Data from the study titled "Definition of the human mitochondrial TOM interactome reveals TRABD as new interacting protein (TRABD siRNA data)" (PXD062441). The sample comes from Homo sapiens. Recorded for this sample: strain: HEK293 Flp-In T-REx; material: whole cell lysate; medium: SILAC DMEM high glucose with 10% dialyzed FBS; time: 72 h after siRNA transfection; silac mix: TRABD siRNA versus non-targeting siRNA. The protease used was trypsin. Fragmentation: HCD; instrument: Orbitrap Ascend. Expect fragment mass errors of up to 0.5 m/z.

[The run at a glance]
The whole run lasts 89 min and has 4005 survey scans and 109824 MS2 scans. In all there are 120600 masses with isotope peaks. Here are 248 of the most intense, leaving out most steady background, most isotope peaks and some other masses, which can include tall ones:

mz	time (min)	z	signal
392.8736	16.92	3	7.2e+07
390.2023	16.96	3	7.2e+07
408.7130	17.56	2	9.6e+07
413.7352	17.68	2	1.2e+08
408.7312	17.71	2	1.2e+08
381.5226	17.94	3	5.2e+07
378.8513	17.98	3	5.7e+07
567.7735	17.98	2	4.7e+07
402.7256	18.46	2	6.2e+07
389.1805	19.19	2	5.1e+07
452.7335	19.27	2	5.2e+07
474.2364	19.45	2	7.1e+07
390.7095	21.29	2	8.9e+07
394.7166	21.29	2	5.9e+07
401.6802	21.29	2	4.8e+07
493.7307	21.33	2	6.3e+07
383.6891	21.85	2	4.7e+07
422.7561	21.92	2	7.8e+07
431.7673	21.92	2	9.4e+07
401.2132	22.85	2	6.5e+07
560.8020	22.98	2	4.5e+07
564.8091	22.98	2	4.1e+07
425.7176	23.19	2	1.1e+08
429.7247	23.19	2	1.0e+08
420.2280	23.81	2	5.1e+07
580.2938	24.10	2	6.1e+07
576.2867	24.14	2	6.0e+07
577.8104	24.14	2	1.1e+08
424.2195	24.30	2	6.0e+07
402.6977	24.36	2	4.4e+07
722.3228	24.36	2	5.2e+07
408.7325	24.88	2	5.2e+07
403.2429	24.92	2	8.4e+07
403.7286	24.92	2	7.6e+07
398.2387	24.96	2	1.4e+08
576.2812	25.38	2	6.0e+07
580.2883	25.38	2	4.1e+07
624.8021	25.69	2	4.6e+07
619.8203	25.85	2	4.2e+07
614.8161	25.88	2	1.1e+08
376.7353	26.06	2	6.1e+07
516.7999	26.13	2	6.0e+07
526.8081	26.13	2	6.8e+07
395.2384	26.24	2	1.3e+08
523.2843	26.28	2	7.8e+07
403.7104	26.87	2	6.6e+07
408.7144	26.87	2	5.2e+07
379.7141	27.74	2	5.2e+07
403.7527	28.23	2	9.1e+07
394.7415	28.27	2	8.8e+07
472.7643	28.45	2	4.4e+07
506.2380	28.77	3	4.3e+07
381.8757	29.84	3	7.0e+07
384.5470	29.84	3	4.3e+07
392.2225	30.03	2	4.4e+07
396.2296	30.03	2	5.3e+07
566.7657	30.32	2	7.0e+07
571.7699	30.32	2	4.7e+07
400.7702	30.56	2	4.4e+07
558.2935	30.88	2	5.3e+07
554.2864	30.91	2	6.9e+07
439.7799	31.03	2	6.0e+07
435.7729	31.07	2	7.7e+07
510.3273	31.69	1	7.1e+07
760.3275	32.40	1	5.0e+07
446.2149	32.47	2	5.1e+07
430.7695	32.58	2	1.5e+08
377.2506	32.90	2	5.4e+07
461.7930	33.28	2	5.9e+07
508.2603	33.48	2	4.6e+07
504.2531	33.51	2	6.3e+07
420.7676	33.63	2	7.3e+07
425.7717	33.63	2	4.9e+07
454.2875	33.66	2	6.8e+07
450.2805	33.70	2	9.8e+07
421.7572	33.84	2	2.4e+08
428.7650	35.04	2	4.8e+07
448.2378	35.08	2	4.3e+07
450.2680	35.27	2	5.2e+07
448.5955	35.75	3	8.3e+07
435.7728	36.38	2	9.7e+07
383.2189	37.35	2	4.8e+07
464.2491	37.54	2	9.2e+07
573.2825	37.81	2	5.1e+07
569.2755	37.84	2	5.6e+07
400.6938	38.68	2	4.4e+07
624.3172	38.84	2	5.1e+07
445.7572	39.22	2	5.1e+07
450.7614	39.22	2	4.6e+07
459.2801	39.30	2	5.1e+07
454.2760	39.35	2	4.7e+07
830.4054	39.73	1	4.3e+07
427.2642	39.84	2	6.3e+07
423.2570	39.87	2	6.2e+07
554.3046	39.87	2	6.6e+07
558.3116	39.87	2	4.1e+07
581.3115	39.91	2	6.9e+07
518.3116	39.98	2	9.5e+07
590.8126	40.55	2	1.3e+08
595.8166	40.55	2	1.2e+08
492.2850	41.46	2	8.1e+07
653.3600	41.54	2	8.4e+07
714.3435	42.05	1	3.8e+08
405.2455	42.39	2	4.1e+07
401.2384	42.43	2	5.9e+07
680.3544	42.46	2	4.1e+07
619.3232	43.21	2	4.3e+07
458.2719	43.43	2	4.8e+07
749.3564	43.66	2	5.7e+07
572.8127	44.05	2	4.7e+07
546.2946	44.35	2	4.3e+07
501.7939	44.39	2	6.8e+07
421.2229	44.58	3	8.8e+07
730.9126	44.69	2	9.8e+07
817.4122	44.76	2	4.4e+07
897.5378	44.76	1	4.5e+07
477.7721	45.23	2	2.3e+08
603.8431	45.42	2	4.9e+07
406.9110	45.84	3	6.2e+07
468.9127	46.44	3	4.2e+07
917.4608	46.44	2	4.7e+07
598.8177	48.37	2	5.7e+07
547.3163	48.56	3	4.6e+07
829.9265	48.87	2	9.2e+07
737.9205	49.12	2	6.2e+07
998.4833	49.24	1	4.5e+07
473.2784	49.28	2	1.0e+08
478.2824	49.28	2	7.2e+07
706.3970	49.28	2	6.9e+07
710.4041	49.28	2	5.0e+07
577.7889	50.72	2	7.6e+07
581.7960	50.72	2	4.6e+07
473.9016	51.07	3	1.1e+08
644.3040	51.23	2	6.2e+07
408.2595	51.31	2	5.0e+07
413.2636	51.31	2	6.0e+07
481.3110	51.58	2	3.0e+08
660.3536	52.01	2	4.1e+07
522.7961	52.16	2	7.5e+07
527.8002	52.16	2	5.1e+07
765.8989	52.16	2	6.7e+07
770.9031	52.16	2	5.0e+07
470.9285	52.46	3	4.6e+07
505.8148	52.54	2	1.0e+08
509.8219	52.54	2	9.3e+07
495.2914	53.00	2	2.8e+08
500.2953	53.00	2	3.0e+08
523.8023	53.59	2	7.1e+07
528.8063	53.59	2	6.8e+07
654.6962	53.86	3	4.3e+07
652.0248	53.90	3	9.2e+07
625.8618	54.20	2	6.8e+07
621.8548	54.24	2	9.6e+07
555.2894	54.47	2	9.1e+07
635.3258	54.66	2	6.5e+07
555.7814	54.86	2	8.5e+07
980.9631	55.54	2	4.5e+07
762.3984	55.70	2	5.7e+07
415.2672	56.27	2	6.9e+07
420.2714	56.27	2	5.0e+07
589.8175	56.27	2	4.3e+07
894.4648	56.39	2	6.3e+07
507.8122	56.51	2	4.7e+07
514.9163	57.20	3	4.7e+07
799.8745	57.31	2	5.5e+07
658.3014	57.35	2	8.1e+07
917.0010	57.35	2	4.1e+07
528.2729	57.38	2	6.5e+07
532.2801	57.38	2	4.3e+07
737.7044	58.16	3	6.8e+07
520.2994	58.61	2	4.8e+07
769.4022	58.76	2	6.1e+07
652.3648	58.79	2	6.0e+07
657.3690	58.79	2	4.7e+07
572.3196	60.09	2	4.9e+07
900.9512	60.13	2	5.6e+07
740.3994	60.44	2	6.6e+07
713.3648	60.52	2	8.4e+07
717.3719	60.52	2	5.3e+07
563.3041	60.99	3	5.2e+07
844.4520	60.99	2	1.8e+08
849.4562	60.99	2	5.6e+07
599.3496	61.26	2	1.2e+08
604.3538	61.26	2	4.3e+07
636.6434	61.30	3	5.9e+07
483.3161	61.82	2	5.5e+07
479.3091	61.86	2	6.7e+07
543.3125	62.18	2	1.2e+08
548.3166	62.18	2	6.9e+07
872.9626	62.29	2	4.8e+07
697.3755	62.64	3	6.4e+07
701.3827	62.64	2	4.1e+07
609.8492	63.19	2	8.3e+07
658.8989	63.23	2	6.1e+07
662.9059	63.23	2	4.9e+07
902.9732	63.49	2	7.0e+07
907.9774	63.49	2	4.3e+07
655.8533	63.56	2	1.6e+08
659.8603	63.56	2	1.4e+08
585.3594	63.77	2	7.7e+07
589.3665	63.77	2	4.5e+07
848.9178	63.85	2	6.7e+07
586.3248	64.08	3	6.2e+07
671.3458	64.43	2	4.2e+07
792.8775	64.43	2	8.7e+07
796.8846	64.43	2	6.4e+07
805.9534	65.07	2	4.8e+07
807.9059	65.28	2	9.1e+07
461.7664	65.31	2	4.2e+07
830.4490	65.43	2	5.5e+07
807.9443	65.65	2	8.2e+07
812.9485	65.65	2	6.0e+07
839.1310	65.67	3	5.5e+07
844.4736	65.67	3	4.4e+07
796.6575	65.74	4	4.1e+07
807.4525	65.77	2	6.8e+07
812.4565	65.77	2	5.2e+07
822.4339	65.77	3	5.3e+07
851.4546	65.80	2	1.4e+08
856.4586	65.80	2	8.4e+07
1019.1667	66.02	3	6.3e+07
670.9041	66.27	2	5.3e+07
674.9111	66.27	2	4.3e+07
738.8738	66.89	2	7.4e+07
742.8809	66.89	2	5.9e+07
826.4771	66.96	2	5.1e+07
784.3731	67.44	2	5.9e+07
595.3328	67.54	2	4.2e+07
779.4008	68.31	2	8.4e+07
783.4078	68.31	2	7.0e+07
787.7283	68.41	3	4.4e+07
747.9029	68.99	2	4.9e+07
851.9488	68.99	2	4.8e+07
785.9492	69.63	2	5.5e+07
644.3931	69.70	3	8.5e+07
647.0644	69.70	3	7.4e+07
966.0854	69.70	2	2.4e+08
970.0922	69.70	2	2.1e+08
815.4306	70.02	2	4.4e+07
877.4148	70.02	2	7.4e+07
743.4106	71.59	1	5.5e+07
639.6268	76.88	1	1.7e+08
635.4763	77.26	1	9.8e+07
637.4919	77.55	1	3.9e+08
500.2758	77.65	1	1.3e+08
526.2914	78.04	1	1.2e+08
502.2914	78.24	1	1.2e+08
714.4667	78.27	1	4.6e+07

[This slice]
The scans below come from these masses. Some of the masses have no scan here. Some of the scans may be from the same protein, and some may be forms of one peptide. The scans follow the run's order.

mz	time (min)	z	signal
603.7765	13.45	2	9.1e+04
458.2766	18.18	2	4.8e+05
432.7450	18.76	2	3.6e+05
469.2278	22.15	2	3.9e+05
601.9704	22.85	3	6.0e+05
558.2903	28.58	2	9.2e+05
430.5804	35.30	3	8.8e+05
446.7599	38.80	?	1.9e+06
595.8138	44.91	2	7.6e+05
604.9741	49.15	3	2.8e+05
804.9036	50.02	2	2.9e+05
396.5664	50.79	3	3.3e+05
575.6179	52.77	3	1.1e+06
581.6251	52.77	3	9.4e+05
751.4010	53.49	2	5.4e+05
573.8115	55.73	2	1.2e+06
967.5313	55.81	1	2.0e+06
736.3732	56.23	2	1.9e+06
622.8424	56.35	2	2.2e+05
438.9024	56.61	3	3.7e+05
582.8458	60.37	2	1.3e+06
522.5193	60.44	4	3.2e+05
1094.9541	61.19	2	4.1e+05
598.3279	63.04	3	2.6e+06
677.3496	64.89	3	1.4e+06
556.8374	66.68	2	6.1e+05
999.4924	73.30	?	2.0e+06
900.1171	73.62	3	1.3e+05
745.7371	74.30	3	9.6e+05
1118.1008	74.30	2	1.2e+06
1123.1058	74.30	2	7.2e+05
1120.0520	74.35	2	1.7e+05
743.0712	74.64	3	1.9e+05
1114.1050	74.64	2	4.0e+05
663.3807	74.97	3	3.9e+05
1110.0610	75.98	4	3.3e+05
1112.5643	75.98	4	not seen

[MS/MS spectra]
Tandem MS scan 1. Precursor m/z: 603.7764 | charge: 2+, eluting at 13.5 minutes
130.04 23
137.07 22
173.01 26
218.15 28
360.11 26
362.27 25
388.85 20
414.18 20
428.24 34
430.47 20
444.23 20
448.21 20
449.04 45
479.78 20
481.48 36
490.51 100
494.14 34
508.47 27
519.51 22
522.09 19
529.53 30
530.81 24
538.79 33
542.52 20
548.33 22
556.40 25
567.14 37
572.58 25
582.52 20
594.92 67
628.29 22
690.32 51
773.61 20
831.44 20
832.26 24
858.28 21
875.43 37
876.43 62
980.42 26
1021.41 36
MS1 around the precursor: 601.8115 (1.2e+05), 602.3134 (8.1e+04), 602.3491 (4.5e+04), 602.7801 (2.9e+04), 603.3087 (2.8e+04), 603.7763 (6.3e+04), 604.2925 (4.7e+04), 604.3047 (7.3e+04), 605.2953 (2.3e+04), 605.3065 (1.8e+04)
Candidate sequences:
1) (cam)-KDDTDDEIAK: 0.70
2) K(cam)DDTDDEIAK: 0.20
From: Calnexin (CANX, P27824)
Annotation under the best match:
  594.92 prec-H2O^2
  876.43 b7
  690.32 y6
  1021.41 y9
  218.15 y2
  530.81 b9^2
  130.04 y1-NH3
  858.28 b7-H2O

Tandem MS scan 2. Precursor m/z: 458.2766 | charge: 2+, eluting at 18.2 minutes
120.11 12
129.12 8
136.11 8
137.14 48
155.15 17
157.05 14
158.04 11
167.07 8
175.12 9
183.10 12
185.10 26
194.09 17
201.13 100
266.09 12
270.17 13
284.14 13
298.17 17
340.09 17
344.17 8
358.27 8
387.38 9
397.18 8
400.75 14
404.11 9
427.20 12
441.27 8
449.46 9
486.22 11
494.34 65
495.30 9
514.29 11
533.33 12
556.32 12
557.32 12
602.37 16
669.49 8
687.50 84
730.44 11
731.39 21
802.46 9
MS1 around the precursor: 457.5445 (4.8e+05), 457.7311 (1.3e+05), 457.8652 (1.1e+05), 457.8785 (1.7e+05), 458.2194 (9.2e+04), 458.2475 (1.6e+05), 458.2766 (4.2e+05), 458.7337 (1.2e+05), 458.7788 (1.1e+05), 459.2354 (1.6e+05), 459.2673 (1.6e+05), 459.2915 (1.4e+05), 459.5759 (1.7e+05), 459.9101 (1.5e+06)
Candidate sequences:
1) DIGK(+8)PIEK(+8): 0.99
From: Endothelial differentiation-related factor 1 (EDF1, O60869)
Annotation:
  201.13 a2
  687.50 y6
  494.34 y4
  137.14 y1-H2O
  155.15 y1
  400.75 y7^2
  284.14 y2
  266.09 y2-H2O
  449.46 prec-H2O^2
  495.30 y4+i
  397.18 y3
  344.17 y6^2
  669.49 y6-H2O

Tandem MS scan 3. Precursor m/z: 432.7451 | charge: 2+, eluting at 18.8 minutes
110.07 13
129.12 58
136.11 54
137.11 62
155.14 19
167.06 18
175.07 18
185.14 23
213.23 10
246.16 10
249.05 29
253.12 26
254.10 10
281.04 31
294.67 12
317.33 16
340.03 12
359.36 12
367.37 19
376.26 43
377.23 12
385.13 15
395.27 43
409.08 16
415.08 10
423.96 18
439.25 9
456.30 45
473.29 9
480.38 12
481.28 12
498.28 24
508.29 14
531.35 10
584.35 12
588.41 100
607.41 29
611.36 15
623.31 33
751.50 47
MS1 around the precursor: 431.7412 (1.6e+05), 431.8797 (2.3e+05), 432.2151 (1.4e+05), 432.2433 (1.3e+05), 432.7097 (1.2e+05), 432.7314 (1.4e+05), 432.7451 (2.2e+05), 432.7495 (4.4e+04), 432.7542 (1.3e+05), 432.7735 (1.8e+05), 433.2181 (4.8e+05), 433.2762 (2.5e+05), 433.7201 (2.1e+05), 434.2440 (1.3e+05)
Candidate sequences:
1) C(cam)SHLLVK(+8): 0.55
From: Peptidyl-prolyl cis-trans isomerase NIMA-interacting 1 (PIN1, Q13526), if the peptide is right
Annotation:
  137.11 y1-H2O
  498.28 b4
  155.14 y1
  367.37 y3
  423.96 prec-H2O^2
  611.36 b5
  385.13 b3
  110.07 imm H
  480.38 y4

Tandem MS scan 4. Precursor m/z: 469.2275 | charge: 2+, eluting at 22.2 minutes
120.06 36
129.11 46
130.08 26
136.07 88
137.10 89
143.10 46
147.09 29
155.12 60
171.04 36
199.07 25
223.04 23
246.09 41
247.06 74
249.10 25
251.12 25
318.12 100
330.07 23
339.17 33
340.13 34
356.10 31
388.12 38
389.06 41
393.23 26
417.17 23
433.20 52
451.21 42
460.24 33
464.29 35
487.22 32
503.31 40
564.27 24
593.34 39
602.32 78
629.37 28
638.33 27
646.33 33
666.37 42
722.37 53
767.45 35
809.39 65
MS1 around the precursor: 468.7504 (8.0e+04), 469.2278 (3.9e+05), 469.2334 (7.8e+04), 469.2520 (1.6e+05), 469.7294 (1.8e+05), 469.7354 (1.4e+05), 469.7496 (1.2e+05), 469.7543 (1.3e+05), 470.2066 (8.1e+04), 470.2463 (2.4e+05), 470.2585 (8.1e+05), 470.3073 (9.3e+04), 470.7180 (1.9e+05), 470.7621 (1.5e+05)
Candidate sequences:
1) QYNVDYK(+8): 0.99
From: COP9 signalosome complex subunit 4 (COPS4, Q9BT78)
Annotation:
  318.12 y2
  137.10 y1-H2O
  136.07 imm Y
  809.39 y6
  155.12 y1
  433.20 y3
  388.12 b3-H2O
  646.33 y5
  460.24 prec-H2O^2
  487.22 b4-H2O
  629.37 y5-NH3

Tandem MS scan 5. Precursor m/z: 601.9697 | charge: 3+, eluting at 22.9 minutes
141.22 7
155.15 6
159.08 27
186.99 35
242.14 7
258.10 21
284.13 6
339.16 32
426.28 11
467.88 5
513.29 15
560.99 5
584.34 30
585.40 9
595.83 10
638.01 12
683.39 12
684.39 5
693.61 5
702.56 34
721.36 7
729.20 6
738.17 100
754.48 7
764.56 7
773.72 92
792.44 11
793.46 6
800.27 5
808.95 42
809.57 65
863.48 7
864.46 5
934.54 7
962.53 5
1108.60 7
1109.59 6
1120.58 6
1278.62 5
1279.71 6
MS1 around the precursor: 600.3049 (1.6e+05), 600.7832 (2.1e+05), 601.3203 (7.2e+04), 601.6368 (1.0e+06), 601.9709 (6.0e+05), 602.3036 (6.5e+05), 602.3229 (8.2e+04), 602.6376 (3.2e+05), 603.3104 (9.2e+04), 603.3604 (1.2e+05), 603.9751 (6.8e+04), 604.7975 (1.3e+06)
Candidate sequences: no reliable match

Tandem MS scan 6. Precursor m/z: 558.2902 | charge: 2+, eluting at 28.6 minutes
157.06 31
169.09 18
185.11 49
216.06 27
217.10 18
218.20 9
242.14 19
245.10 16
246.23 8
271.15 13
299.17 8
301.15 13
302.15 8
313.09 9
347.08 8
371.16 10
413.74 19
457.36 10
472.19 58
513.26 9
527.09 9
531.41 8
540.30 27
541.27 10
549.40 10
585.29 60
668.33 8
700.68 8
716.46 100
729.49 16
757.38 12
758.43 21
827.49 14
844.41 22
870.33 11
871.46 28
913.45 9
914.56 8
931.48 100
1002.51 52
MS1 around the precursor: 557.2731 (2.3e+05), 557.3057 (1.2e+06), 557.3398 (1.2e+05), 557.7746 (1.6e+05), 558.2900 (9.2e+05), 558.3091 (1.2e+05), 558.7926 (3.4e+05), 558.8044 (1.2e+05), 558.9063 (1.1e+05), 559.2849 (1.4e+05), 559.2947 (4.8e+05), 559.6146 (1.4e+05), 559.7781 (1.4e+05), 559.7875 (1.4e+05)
Candidate sequences:
1) IASQMITEGR(+10): 0.99
From: COP9 signalosome complex subunit 4 (COPS4, Q9BT78)
Annotation:
  931.48 y8
  716.46 y6
  585.29 y5
  472.19 y4
  1002.51 y9
  185.11 y1 or b2
  157.06 a2
  844.41 y7
  242.14 y2
  413.74 y7-H2O^2
  549.40 prec-H2O^2
  371.16 y3
  913.45 b9-H2O or y8-H2O
  513.26 b5-H2O

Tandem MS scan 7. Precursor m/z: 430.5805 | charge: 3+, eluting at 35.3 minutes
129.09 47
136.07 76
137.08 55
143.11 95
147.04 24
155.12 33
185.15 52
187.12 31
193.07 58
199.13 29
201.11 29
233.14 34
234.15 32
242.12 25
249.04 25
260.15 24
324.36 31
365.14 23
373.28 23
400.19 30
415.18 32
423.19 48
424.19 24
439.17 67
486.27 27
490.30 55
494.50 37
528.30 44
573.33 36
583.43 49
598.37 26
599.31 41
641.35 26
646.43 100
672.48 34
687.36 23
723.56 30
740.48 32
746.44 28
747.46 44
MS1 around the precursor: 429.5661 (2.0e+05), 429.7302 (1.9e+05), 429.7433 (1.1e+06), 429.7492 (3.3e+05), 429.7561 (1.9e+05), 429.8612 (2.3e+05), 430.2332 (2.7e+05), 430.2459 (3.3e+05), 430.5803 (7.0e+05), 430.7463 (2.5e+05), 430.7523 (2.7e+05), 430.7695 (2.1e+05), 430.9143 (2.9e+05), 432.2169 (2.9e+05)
Candidate sequences:
1) AVIEHNLLSASK(+8): 0.50
From: COP9 signalosome complex subunit 4 (COPS4, Q9BT78), if the peptide is right
Annotation:
  143.11 a2
  439.17 y8^2
  155.12 y1
  740.48 y7
  400.19 y4
  242.12 y2

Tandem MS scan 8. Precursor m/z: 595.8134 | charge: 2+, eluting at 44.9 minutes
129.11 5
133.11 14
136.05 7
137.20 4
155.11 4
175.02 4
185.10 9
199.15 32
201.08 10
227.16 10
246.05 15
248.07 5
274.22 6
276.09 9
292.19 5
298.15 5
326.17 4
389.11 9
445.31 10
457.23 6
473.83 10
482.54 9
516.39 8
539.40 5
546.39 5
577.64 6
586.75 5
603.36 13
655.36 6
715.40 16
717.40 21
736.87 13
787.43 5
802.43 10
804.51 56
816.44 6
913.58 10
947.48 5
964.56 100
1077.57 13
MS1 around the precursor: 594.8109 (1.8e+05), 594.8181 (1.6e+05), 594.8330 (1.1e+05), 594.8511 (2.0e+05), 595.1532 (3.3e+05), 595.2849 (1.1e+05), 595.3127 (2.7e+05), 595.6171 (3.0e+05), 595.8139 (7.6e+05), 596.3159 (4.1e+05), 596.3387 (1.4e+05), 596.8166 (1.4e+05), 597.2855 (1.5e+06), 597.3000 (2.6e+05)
Candidate sequences:
1) LLC(cam)SNSAFLR(+10): 0.99
From: NEDD8-activating enzyme E1 regulatory subunit (NAE1, Q13564)
Annotation:
  964.56 y8
  804.51 y7
  199.15 a2
  717.40 y6
  603.36 y5
  1077.57 y9
  445.31 y3
  473.83 y8-H2O^2
  227.16 b2
  185.10 y1
  516.39 y4
  457.23 b4-NH3
  586.75 prec-H2O^2
  787.43 y7-NH3
  947.48 y8-NH3
  539.40 y9^2
  298.15 y2

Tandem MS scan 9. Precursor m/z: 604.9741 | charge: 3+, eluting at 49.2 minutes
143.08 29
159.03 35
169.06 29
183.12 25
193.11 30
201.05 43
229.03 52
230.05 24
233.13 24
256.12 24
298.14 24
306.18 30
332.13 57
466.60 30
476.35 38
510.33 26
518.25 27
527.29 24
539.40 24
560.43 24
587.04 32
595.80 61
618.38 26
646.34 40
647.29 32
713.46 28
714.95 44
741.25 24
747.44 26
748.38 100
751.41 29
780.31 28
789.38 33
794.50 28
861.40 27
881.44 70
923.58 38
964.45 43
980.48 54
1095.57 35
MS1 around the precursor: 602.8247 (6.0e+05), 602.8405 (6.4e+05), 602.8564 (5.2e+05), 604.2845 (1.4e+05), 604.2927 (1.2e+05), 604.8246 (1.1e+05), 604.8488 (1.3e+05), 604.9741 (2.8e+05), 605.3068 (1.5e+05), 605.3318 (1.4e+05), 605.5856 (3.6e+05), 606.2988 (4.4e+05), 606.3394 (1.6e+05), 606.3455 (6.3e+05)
Candidate sequences:
1) LHLGTTQNSLTEADFR(+10): 0.99
From: Vacuolar protein sorting-associated protein 4B (VPS4B, O75351)
Annotation:
  748.38 y6
  595.80 y10^2
  332.13 y2
  646.34 y11^2
  751.41 b7
  518.25 y4
  861.40 y7
  183.12 b3^2
  741.25 b14^2
  233.13 b2-H2O

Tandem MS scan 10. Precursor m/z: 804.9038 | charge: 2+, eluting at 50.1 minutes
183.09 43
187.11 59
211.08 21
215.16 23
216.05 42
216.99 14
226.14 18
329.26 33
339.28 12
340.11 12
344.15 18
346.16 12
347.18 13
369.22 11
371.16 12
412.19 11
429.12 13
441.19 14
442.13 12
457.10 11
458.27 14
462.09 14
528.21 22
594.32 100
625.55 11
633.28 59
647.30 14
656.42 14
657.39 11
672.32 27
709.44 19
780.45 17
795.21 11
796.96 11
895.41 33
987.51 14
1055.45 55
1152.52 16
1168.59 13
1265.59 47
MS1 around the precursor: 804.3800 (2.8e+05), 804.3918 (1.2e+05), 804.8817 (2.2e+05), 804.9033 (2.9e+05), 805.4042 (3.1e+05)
Candidate sequences:
1) TLEPIC(cam)DADPSALAK(+8): 0.99
From: RNA-binding protein 26 (RBM26, Q5T8P6)
Annotation:
  594.32 y6
  633.28 y12^2
  187.11 a2
  1055.45 y10
  1265.59 y12
  895.41 y9
  215.16 b2
  528.21 y10^2
  709.44 y7
  344.15 b3
  226.14 y2
  780.45 y8
  441.19 b4
  1168.59 y11
  339.28 y3
  346.16 y7-H2O^2

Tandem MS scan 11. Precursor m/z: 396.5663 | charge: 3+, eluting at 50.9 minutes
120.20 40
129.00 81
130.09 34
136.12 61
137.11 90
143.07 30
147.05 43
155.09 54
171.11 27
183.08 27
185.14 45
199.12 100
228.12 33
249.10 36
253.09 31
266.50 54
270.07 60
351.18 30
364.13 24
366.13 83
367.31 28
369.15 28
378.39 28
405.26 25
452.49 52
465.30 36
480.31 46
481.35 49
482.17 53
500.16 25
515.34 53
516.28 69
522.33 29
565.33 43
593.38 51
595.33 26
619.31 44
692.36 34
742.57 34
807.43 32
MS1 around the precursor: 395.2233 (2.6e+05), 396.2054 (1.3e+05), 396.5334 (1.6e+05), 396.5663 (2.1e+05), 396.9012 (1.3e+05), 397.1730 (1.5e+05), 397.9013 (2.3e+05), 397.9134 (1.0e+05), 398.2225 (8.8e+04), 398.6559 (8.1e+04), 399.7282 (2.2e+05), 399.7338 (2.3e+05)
Candidate sequences:
1) LLGGLDHIVDK(+8): 0.99
From: Wings apart-like protein homolog (WAPL, Q7Z5K2)
Annotation:
  199.12 a2
  137.11 y1-H2O
  270.07 y2
  155.09 y1
  482.17 y4
  481.35 y9^2
  619.31 y5
  228.12 b5^2
  369.15 y3
  171.11 b4^2

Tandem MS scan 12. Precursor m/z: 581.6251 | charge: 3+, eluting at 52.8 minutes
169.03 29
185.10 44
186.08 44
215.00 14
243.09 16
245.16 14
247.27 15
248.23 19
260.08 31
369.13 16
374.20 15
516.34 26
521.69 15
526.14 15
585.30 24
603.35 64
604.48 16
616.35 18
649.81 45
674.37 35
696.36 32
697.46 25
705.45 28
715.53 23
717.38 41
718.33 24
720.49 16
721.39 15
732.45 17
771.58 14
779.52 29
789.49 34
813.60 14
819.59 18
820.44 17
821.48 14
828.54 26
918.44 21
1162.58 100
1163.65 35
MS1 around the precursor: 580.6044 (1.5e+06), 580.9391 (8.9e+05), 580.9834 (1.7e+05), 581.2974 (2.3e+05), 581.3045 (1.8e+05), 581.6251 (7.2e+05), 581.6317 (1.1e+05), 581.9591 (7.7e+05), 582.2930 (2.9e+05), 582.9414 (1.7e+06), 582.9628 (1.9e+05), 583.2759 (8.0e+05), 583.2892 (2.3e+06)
Candidate sequences:
1) GQMQK(+8)PFEDASFALR(+10): 0.99
From: Peptidyl-prolyl cis-trans isomerase NIMA-interacting 1 (PIN1, Q13526)
Annotation:
  1162.58 y10
  603.35 y5
  649.81 y11^2
  186.08 b2
  185.10 y1
  1163.65 y10+i
  674.37 y6
  789.49 y7
  779.52 y13^2
  169.03 b2-NH3
  516.34 y4
  585.30 y5-H2O
  918.44 y8
  369.13 y3
  604.48 y5+i

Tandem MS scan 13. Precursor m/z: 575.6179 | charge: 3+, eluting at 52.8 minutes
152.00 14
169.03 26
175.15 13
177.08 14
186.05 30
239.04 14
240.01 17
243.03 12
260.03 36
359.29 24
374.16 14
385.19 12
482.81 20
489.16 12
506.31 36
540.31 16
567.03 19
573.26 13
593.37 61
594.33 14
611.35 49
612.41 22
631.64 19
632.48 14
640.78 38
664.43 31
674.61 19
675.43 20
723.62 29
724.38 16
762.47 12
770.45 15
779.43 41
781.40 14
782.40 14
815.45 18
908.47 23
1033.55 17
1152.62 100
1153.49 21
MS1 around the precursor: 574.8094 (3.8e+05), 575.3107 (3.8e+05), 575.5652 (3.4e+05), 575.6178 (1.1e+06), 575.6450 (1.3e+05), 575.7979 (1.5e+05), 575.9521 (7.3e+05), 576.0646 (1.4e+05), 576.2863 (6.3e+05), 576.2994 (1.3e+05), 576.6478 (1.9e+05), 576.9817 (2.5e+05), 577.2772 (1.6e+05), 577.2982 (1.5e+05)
Relative to scan 12, this peptide measures about 18.02 Da lighter. The peaks in common include that scan's b2. Shifted by that mass, divided by the ion's charge: that scan's y11^2 to 640.78, y13^2 to 770.45.
Candidate sequences:
1) GQMQKPFEDASFALR: 0.99
From: Peptidyl-prolyl cis-trans isomerase NIMA-interacting 1 (PIN1, Q13526)
Annotation:
  1152.62 y10
  593.37 y5
  779.43 y7
  640.78 y11^2
  506.31 y4
  664.43 y6
  186.05 b2
  169.03 b2-NH3
  359.29 y3
  908.47 y8
  1153.49 y10+i
  567.03 b10^2
  770.45 y13^2
  594.33 y5+i
  573.26 b5
  175.15 y1

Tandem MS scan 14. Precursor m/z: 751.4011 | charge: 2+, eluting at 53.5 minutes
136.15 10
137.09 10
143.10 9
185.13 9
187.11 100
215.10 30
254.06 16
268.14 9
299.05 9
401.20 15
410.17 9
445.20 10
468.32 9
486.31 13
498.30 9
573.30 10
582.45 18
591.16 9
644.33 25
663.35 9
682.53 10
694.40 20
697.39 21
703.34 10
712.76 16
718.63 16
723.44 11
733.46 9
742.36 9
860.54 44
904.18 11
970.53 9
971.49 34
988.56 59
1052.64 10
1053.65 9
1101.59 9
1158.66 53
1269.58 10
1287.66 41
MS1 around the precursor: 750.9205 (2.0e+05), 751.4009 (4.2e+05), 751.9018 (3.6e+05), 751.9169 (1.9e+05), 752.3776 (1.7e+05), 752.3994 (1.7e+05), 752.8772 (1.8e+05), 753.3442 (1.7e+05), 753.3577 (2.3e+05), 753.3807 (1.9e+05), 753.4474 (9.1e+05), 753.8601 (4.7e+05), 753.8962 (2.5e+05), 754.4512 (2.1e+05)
Candidate sequences:
1) TLEGIQYDNSILK(+8): 0.99
From: Isoform 4 of Inhibitor of nuclear factor kappa-B kinase-interacting protein (IKBIP, Q70UQ0-4)
Annotation:
  187.11 a2
  988.56 y8
  1158.66 y10
  860.54 y7
  1287.66 y11
  971.49 y8-NH3
  215.10 b2
  644.33 y11^2
  697.39 y6
  582.45 y5
  401.20 b4
  486.31 a5
  136.15 imm Y
  1269.58 y11-H2O
  970.53 y8-H2O
  1101.59 y9
  742.36 prec-H2O^2
  268.14 y2
  468.32 y4

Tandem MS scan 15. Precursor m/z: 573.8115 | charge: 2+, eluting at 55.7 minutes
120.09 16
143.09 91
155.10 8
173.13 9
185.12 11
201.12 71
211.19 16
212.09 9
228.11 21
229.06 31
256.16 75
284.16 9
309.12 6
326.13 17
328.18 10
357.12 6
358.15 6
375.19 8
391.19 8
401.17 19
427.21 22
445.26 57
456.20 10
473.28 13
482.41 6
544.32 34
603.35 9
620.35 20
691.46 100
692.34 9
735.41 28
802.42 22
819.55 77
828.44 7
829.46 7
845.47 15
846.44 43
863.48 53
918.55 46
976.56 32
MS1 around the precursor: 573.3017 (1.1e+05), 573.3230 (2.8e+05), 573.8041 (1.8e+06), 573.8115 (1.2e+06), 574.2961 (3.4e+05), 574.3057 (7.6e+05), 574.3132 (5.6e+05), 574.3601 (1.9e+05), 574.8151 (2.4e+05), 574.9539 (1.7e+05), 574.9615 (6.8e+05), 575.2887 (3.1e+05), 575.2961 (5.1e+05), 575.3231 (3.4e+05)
Candidate sequences:
1) DIVQFVPYR(+10): 0.99
From: Copine-1 (CPNE1, Q99829)
Annotation:
  691.46 y5
  819.55 y6
  201.12 a2
  445.26 y3
  918.55 y7
  544.32 y4
  229.06 b2
  427.21 y3-H2O
  802.42 y6-NH3
  211.19 b2-H2O
  120.09 imm F
  185.12 y1
  328.18 b3
  456.20 b4
  692.34 y5+i
  603.35 b5

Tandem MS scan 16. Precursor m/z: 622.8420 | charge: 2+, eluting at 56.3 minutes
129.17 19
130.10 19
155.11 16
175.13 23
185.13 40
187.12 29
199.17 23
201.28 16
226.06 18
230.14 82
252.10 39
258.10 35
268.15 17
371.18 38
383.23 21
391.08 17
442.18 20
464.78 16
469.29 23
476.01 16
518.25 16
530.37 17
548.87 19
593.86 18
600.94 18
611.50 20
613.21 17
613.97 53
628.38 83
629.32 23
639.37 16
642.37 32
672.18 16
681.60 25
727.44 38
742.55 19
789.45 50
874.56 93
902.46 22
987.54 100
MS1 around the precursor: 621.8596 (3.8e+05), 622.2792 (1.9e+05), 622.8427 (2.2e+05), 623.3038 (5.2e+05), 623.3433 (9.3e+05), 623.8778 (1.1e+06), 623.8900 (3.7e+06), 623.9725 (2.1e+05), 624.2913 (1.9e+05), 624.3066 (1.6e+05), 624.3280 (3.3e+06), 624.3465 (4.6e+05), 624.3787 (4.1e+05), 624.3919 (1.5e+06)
Candidate sequences:
1) QTLLFSATMPK(+8): 0.90
From: Probable ATP-dependent RNA helicase DDX41 (DDX41, Q9UJV9)
Annotation:
  230.14 b2
  613.97 prec-H2O^2
  789.45 y7
  252.10 y2
  642.37 y6
  902.46 y8
  383.23 y3
  155.11 y1

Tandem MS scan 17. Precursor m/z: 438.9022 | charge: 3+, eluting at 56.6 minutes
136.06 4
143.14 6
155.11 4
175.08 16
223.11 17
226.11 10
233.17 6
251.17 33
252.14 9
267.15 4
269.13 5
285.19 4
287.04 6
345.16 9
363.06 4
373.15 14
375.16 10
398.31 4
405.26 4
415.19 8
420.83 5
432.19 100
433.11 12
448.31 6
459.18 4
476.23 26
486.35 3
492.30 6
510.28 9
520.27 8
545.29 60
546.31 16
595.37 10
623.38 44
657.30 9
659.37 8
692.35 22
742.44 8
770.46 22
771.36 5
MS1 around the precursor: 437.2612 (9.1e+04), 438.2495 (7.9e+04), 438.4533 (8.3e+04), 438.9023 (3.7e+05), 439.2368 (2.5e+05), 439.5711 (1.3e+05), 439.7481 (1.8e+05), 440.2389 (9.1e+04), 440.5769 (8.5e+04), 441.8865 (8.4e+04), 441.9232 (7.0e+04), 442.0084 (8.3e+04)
Candidate sequences:
1) HLPGAFFLGAER: 0.99
From: Zinc finger CCHC domain-containing protein 3 (ZCCHC3, Q9NUD5)
Annotation:
  432.19 y4
  545.29 y5
  623.38 b6
  251.17 b2
  476.23 b5
  692.35 y6
  770.46 b7
  223.11 a2
  546.31 y5+i
  175.08 y1
  433.11 y4+i
  375.16 y3
  415.19 y4-NH3
  233.17 b2-H2O
  287.04 y2-NH3
  771.36 b7+i
  405.26 b4

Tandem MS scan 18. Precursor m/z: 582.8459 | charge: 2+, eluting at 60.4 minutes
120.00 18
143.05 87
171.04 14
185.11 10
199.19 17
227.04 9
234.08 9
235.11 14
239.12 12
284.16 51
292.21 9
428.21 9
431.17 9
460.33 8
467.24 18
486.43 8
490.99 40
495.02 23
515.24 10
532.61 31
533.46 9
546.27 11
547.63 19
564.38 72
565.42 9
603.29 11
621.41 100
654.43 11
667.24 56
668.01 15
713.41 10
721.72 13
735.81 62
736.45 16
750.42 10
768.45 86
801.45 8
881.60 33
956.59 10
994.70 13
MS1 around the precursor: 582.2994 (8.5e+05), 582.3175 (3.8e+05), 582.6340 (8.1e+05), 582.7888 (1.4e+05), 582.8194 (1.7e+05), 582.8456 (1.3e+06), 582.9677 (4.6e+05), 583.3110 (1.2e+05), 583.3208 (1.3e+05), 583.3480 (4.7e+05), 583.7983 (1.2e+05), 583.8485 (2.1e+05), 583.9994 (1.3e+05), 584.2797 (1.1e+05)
Candidate sequences:
1) GILLFGPPGTGK(+8): 0.99
From: Vacuolar protein sorting-associated protein 4B (VPS4B, O75351) (or a close relative)
Annotation:
  621.41 y7
  143.05 a2
  768.45 y8
  564.38 y6
  284.16 b3
  881.60 y9
  467.24 y5
  120.00 imm F
  171.04 b2
  994.70 y10
  546.27 y6-H2O
  603.29 y7-H2O
  750.42 y8-H2O
  565.42 y6+i

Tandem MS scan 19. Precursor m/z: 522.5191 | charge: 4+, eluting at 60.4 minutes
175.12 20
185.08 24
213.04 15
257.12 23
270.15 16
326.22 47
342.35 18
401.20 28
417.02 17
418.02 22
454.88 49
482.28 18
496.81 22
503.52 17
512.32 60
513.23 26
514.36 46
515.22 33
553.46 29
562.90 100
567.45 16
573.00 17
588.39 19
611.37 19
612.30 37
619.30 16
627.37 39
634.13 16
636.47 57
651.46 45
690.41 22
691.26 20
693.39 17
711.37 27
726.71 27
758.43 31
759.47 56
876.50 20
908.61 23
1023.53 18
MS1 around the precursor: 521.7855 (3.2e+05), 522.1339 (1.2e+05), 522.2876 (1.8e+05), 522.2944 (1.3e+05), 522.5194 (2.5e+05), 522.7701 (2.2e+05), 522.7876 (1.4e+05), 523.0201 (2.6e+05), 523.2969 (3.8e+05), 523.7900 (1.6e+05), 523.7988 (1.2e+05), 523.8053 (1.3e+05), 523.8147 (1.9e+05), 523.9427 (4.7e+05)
Candidate sequences: unknown

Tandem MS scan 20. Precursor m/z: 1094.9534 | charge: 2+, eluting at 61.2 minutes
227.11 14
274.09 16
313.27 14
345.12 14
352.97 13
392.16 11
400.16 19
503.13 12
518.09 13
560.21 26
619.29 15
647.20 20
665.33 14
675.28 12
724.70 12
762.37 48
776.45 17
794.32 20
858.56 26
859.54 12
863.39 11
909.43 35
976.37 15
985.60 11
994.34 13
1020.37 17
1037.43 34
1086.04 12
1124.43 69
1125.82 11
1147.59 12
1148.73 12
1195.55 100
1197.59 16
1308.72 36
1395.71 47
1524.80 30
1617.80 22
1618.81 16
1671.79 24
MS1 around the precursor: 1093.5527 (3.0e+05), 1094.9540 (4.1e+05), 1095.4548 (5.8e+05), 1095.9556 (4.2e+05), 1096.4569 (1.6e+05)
Candidate sequences:
1) SGEEDFESLASQFSDC(cam)SSAK(+8): 0.99
From: Peptidyl-prolyl cis-trans isomerase NIMA-interacting 1 (PIN1, Q13526)
Annotation:
  1195.55 y11
  1124.43 y10
  762.37 y7
  1395.71 y13
  1308.72 y12
  909.43 y8
  1037.43 y9
  1524.80 y14
  560.21 y5
  1671.79 y15
  647.20 b6-H2O
  794.32 b7
  400.16 y4
  776.45 b7-H2O
  1020.37 y9-NH3
  274.09 b3
  976.37 b9-H2O
  665.33 b6
  313.27 y3
  518.09 b5
  994.34 b9
  675.28 y6
  1086.04 prec-H2O^2
  863.39 b8-H2O

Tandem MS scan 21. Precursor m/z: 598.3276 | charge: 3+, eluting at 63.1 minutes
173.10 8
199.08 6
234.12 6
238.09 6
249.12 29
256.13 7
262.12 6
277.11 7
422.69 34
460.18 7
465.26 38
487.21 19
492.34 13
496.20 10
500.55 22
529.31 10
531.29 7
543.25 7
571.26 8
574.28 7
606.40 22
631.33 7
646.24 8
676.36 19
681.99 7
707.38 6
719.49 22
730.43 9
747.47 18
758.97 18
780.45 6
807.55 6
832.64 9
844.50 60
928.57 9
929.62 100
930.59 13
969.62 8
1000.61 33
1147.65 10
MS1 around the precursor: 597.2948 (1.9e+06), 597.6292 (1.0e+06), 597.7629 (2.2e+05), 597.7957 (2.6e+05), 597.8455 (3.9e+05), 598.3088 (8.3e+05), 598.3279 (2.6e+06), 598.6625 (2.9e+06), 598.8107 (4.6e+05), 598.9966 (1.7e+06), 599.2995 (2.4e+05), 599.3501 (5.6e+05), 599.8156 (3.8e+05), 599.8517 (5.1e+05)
Candidate sequences:
1) LYGPTNFAPIINHVAR(+10): 0.99
From: Copine-1 (CPNE1, Q99829)
Annotation:
  929.62 y8
  465.26 y8^2
  1000.61 y9
  249.12 a2
  719.49 y6
  606.40 y5
  758.97 y14^2
  492.34 y4
  930.59 y8+i
  1147.65 y10
  730.43 y13^2
  832.64 y7
  646.24 b6
  681.99 y12^2
  574.28 y10^2
  631.33 y11^2
  277.11 b2
  256.13 y2

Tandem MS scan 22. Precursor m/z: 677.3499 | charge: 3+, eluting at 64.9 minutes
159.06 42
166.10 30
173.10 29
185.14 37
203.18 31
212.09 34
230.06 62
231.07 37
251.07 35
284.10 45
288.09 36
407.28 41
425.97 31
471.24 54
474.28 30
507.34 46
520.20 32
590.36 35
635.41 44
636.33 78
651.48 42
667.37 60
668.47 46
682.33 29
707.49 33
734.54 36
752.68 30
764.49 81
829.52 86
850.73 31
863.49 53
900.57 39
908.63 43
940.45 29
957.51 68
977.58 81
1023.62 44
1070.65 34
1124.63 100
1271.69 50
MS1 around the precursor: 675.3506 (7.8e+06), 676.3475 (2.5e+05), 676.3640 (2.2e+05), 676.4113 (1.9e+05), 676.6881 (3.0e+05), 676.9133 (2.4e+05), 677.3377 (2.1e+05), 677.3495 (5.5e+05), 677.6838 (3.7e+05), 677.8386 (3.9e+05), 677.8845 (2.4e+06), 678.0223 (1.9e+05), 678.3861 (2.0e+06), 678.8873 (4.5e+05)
Candidate sequences:
1) TGEMSGPVFTDSGIHIILR: 0.99
From: Peptidyl-prolyl cis-trans isomerase NIMA-interacting 1 (PIN1, Q13526)
Annotation:
  1124.63 y10
  764.49 y6
  636.33 y11^2
  1271.69 y11
  1023.62 y9
  908.63 y8
  159.06 b2
  651.48 y5
  734.54 y13^2
  288.09 b3 or y2

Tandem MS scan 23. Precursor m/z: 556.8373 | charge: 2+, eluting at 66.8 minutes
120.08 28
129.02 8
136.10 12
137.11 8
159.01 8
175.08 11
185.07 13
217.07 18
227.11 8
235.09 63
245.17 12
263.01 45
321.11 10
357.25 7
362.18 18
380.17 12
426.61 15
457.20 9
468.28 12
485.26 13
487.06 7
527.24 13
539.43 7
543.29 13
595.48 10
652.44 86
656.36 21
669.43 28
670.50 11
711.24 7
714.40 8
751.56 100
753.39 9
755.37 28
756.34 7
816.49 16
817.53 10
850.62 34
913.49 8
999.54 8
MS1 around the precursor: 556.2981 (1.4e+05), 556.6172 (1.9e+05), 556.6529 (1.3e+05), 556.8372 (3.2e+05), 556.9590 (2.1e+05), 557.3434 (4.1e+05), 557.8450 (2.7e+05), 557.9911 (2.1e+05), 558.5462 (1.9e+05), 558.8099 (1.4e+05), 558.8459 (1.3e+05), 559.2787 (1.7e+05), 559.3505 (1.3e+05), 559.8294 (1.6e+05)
Candidate sequences:
1) DFVVGALILR(+10): 0.99
From: Zinc finger CCHC domain-containing protein 3 (ZCCHC3, Q9NUD5)
Annotation:
  751.56 y7
  652.44 y6
  235.09 a2
  263.01 b2
  850.62 y8
  120.08 imm F
  362.18 b3
  185.07 y1
  245.17 b2-H2O
  595.48 y5

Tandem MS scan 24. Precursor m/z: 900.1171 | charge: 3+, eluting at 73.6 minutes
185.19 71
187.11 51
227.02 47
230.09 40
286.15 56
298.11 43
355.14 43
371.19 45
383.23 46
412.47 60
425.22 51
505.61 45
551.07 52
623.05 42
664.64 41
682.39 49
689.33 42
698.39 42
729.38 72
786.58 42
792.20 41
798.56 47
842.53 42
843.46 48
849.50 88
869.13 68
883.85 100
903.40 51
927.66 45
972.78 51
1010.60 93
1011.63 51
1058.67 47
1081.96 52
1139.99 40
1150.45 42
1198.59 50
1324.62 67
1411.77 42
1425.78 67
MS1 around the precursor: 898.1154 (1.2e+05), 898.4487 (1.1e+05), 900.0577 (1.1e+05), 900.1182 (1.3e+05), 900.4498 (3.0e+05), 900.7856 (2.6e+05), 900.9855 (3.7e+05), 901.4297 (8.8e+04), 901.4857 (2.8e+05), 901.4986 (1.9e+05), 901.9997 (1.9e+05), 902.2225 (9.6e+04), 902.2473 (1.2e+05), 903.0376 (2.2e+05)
Candidate sequences:
1) TLALLAFDSPEESPFGDLLHTMQR(+10): 0.90
From: Glucose-induced degradation protein 8 homolog (GID8, Q9NWU2)
Annotation:
  883.85 y15^2
  185.19 y1
  1324.62 y11
  286.15 b3
  187.11 a2
  682.39 y5
  1058.67 y18^2
  927.66 y16^2
  1150.45 y20^2
  1411.77 y12

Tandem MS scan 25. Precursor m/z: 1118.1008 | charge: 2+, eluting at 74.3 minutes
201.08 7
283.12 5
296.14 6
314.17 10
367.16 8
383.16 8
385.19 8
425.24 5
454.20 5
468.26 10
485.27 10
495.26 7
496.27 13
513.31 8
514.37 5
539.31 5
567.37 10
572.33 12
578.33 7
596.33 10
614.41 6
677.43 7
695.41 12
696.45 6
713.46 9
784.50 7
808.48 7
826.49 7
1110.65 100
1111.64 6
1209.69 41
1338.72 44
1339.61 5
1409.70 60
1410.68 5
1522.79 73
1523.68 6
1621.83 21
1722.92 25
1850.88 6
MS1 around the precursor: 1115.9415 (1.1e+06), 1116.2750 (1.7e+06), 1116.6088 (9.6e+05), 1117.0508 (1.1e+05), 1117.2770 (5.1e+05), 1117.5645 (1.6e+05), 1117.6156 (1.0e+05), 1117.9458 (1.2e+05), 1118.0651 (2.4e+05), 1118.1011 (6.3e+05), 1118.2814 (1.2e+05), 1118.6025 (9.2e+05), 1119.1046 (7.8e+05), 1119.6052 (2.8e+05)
Candidate sequences:
1) EALAQTVLAEVPTQLVSYFR: 0.99
From: Copine-1 (CPNE1, Q99829)
Annotation:
  1110.65 y9
  1522.79 y13
  1409.70 y12
  1338.72 y11
  1209.69 y10
  1722.92 y15
  1621.83 y14
  496.27 b5-NH3
  572.33 y4
  695.41 b7-H2O
  596.33 b6-H2O
  314.17 b3
  468.26 y3-NH3
  485.27 y3
  713.46 b7
  513.31 b5
  385.19 b4
  367.16 b4-H2O
  808.48 b8-H2O
  201.08 b2
  826.49 b8
  495.26 b5-H2O
  784.50 y6
  1523.68 y13+i
  1850.88 y16
  296.14 b3-H2O
  614.41 b6
  1111.64 y9+i
  1410.68 y12+i
  1339.61 y11+i

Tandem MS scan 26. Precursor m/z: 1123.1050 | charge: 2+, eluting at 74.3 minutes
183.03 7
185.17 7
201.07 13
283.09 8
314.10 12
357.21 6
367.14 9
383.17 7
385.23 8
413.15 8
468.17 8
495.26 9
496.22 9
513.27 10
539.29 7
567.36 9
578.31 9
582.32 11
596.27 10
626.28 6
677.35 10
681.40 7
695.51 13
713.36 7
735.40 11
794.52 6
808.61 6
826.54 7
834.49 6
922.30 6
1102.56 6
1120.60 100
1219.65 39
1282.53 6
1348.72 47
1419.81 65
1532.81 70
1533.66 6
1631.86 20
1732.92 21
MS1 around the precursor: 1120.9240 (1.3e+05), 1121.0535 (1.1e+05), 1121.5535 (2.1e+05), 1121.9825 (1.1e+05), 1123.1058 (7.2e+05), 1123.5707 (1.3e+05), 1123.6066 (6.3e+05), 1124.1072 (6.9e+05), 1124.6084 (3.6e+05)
Relative to scan 25, the neutral mass is about 10.01 Da heavier. Shared peaks include that scan's b2, b3, b4, b5, b7 and b8. Moved by the same mass: that scan's y4 to 582.32, y6 to 794.52, y9 to 1120.60, y10 to 1219.65, y11 to 1348.72.
Candidate sequences:
1) EALAQTVLAEVPTQLVSYFR(+10): 0.99
From: Copine-1 (CPNE1, Q99829)
Annotation:
  1120.60 y9
  1532.81 y13
  1419.81 y12
  1348.72 y11
  1219.65 y10
  1732.92 y15
  1631.86 y14
  695.51 b7-H2O
  201.07 b2
  314.10 b3
  582.32 y4
  513.27 b5
  596.27 b6-H2O
  496.22 b5-NH3
  367.14 b4-H2O
  495.26 y3 or b5-H2O
  385.23 b4
  681.40 y5
  826.54 b8
  713.36 b7
  183.03 b2-H2O
  185.17 y1
  1102.56 y9-H2O
  794.52 y6
  1533.66 y13+i
  808.61 b8-H2O
  357.21 a4

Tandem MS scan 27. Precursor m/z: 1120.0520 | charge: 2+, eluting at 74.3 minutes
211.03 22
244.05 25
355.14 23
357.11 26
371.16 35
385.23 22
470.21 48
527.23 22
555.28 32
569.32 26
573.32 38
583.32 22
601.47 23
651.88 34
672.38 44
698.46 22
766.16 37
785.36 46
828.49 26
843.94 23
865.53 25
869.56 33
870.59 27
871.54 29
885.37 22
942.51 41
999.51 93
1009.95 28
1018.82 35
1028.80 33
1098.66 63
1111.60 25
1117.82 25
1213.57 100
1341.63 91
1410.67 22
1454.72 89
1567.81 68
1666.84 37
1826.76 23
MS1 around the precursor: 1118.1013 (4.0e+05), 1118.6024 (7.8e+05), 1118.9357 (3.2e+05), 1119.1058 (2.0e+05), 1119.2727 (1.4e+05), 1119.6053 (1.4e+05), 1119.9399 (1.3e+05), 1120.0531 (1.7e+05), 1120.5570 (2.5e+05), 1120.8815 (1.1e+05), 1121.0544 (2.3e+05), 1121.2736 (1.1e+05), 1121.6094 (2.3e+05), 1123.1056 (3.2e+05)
Candidate sequences:
1) SDPLC(cam)VLLQDVGGGSWAELGR(+10): 0.99
From: Copine-1 (CPNE1, Q99829)
Annotation:
  1213.57 y12
  999.51 y10
  1341.63 y13
  1454.72 y14
  1567.81 y15
  1098.66 y11
  785.36 b7
  672.38 b6
  942.51 y9
  573.32 b5
  1666.84 y16
  555.28 y5
  1009.95 y19-H2O^2
  828.49 y7
  355.14 y3
  1826.76 y17
  885.37 y8
  385.23 a4

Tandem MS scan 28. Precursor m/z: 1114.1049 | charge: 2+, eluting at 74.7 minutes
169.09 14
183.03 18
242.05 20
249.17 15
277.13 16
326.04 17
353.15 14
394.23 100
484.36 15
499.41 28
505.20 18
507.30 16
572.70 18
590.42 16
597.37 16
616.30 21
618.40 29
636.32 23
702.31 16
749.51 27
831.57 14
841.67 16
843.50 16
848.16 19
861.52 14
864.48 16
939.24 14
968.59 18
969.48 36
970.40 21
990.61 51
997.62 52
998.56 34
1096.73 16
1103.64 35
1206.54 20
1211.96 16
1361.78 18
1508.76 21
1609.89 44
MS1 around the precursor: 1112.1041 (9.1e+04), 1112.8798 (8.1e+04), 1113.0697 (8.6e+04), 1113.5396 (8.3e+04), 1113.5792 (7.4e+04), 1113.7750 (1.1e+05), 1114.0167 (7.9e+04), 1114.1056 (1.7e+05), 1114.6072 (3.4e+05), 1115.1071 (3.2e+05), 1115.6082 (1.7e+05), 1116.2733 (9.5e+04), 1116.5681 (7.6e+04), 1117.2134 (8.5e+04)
Candidate sequences:
1) LYNNITFEELGALLEIPAAK(+8): 0.99
From: COP9 signalosome complex subunit 4 (COPS4, Q9BT78)
Annotation:
  394.23 y4
  990.61 y10
  1609.89 y15
  1103.64 y11
  618.40 b5 or y6-H2O
  749.51 y7
  636.32 y6
  1508.76 y14
  1361.78 y13
  505.20 b4
  277.13 b2
  702.31 b6-NH3
  590.42 a5
  507.30 y5
  249.17 a2

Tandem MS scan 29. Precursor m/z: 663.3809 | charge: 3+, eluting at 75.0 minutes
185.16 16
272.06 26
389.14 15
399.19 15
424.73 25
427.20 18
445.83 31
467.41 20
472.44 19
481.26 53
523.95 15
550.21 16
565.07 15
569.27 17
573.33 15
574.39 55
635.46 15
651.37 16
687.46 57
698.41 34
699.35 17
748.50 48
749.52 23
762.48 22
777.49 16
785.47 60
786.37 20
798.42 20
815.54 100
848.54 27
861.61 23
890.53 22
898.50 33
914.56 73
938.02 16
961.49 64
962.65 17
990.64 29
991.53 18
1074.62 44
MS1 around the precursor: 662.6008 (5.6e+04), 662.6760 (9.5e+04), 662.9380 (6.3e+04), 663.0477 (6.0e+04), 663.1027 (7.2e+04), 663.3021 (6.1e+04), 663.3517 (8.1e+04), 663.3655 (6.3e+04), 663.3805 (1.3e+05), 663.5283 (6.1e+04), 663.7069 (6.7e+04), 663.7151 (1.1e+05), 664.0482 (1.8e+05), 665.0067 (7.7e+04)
Candidate sequences:
1) IGGQVHAVQALVQLFLER(+10): 0.99
From: Wings apart-like protein homolog (WAPL, Q7Z5K2)
Annotation:
  815.54 y6
  914.56 y7
  961.49 b10
  687.46 y5
  574.39 y4
  481.26 b10^2
  1074.62 b11
  445.83 b9^2
  762.48 b8
  890.53 b9
  798.42 y6-NH3
  472.44 b10-H2O^2
  427.20 y3
  962.65 b10+i
  185.16 y1
  550.21 y9^2
  938.02 y17^2
  651.37 b13^2

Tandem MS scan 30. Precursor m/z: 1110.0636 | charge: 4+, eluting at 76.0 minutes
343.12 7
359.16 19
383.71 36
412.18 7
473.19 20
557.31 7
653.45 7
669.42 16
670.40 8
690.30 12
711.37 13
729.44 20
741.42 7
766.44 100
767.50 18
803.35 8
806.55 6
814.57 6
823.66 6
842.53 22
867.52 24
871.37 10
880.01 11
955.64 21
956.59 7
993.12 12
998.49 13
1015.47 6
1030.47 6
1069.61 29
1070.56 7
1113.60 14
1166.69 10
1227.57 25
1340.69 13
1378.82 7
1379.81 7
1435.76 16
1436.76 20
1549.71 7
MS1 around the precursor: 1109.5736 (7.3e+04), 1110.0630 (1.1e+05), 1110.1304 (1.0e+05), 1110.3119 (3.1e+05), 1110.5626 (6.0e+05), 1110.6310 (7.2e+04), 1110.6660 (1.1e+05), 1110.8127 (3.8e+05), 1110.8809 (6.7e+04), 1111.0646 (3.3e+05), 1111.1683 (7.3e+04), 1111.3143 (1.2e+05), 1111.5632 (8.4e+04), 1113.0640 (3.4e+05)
Candidate sequences:
1) THLYTLILNPDNSFEILVDQSVVNSGNLLNDMTPPVNPSR: 0.90
From: Calnexin (CANX, P27824)
Annotation:
  766.44 y7
  383.71 y7^2
  1069.61 b9
  1227.57 y11
  867.52 y8
  842.53 b7
  955.64 b8
  473.19 y4
  1436.76 y13-NH3
  729.44 b6
  359.16 y3
  767.50 y7+i
  1435.76 b26^2 or y13-H2O
  669.42 y6
  1113.60 y10
  998.49 y9
  711.37 b6-H2O
  1340.69 y12
  993.12 b17^2
  880.01 b15^2
  1166.69 b10
  670.40 y6+i
  1379.81 b12-NH3+i
  1070.56 b9+i
  557.31 y10^2
  1378.82 b12-NH3
  956.59 b8+i
  814.57 a7

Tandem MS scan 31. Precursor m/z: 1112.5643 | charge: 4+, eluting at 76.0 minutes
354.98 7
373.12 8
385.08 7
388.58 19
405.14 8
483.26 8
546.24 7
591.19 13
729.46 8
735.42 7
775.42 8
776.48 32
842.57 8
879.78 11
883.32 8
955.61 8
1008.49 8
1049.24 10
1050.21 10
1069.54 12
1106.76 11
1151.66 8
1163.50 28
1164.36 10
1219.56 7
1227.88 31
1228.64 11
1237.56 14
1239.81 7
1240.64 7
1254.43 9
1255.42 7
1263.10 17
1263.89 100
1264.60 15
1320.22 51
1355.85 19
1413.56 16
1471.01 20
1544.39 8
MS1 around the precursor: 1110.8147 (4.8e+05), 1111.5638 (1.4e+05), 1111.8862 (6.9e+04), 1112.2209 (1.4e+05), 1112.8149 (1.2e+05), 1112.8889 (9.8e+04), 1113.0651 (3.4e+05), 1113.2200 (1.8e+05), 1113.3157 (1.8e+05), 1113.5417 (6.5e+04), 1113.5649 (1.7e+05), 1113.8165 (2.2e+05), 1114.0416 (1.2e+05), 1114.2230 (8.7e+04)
Compared with scan 30, the neutral mass is about 10.00 Da heavier. The peaks in common include that scan's b6, b7, b8, b9 and b15^2. Shifted by that mass, divided by the ion's charge: that scan's y4 to 483.26, y7 to 776.48, y7^2 to 388.58, y9 to 1008.49, y11 to 1237.56.
Candidate sequences:
1) THLYTLILNPDNSFEILVDQSVVNSGNLLNDMTPPVNPSR(+10): 0.90
From: Calnexin (CANX, P27824)
Annotation:
  776.48 y7
  388.58 y7^2
  1264.60 b11-NH3
  1237.56 y11
  1069.54 b9
  879.78 b15^2
  842.57 b7
  729.46 b6
  955.61 b8
  1008.49 y9
  483.26 y4
  1219.56 y11-H2O

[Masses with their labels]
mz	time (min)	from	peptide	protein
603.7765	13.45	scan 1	(cam)-KDDTDDEIAK (site uncertain)	CANX
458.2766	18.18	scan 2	DIGK(+8)PIEK(+8)	EDF1
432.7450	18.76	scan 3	C(cam)SHLLVK(+8) (uncertain)	PIN1, if the peptide is right
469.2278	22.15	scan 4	QYNVDYK(+8)	COPS4
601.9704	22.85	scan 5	unlabelled	-
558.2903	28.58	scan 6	IASQMITEGR(+10)	COPS4
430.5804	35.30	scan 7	AVIEHNLLSASK(+8) (only a guess)	COPS4, if the peptide is right
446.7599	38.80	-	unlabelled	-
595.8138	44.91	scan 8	LLC(cam)SNSAFLR(+10)	NAE1
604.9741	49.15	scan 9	LHLGTTQNSLTEADFR(+10)	VPS4B
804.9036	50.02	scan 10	TLEPIC(cam)DADPSALAK(+8)	RBM26
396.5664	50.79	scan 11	LLGGLDHIVDK(+8)	WAPL
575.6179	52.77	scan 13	GQMQKPFEDASFALR	PIN1
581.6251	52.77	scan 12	GQMQK(+8)PFEDASFALR(+10)	PIN1
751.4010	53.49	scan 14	TLEGIQYDNSILK(+8)	IKBIP
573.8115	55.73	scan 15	DIVQFVPYR(+10)	CPNE1
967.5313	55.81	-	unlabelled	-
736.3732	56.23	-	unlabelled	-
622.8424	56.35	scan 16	QTLLFSATMPK(+8)	DDX41
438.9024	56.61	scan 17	HLPGAFFLGAER	ZCCHC3
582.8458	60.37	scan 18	GILLFGPPGTGK(+8)	VPS4B (or a close relative)
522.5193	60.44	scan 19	unlabelled	-
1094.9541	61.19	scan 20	SGEEDFESLASQFSDC(cam)SSAK(+8)	PIN1
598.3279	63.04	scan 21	LYGPTNFAPIINHVAR(+10)	CPNE1
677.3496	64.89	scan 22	TGEMSGPVFTDSGIHIILR	PIN1
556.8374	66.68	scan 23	DFVVGALILR(+10)	ZCCHC3
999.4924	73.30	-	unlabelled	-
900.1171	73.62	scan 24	TLALLAFDSPEESPFGDLLHTMQR(+10)	GID8
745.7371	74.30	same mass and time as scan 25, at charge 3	EALAQTVLAEVPTQLVSYFR	CPNE1
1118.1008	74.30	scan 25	EALAQTVLAEVPTQLVSYFR	CPNE1
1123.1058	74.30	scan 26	EALAQTVLAEVPTQLVSYFR(+10)	CPNE1
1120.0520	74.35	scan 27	SDPLC(cam)VLLQDVGGGSWAELGR(+10)	CPNE1
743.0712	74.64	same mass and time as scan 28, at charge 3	LYNNITFEELGALLEIPAAK(+8)	COPS4
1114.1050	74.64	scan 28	LYNNITFEELGALLEIPAAK(+8)	COPS4
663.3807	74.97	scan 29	IGGQVHAVQALVQLFLER(+10)	WAPL
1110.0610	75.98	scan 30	THLYTLILNPDNSFEILVDQSVVNSGNLLNDMTPPVNPSR	CANX
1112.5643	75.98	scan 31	THLYTLILNPDNSFEILVDQSVVNSGNLLNDMTPPVNPSR(+10)	CANX

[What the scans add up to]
- Scans 1, 30 and 31: 2 peptides of Calnexin (CANX, P27824). These scans cover residues 90-99 and 235-274 of its 592 residues.
- Scans 4, 6 and 28: 3 peptides of COP9 signalosome complex subunit 4 (COPS4, Q9BT78). These scans cover residues 138-144, 315-334 and 338-347 of its 406 residues. Scan 7 may belong here too.
- Scans 9 and 18: 2 peptides of Vacuolar protein sorting-associated protein 4B (VPS4B, O75351). These scans cover residues 169-180 and 312-327 of its 444 residues. 1 of the peptides could also come from a close relative.
- Scans 11 and 29: 2 peptides of Wings apart-like protein homolog (WAPL, Q7Z5K2). These scans cover residues 817-827 and 1026-1043 of its 1190 residues.
- Scans 12, 13, 20 and 22: 3 peptides of Peptidyl-prolyl cis-trans isomerase NIMA-interacting 1 (PIN1, Q13526). These scans cover residues 98-117 and 128-161 of its 163 residues. Scan 3 may belong here too.
- Scans 15, 21, 25, 26 and 27: 4 peptides of Copine-1 (CPNE1, Q99829). These scans cover residues 26-46, 385-400, 479-487 and 495-514 of its 537 residues.
- Scans 17 and 23: 2 peptides of Zinc finger CCHC domain-containing protein 3 (ZCCHC3, Q9NUD5). These scans cover residues 182-191 and 312-323 of its 403 residues.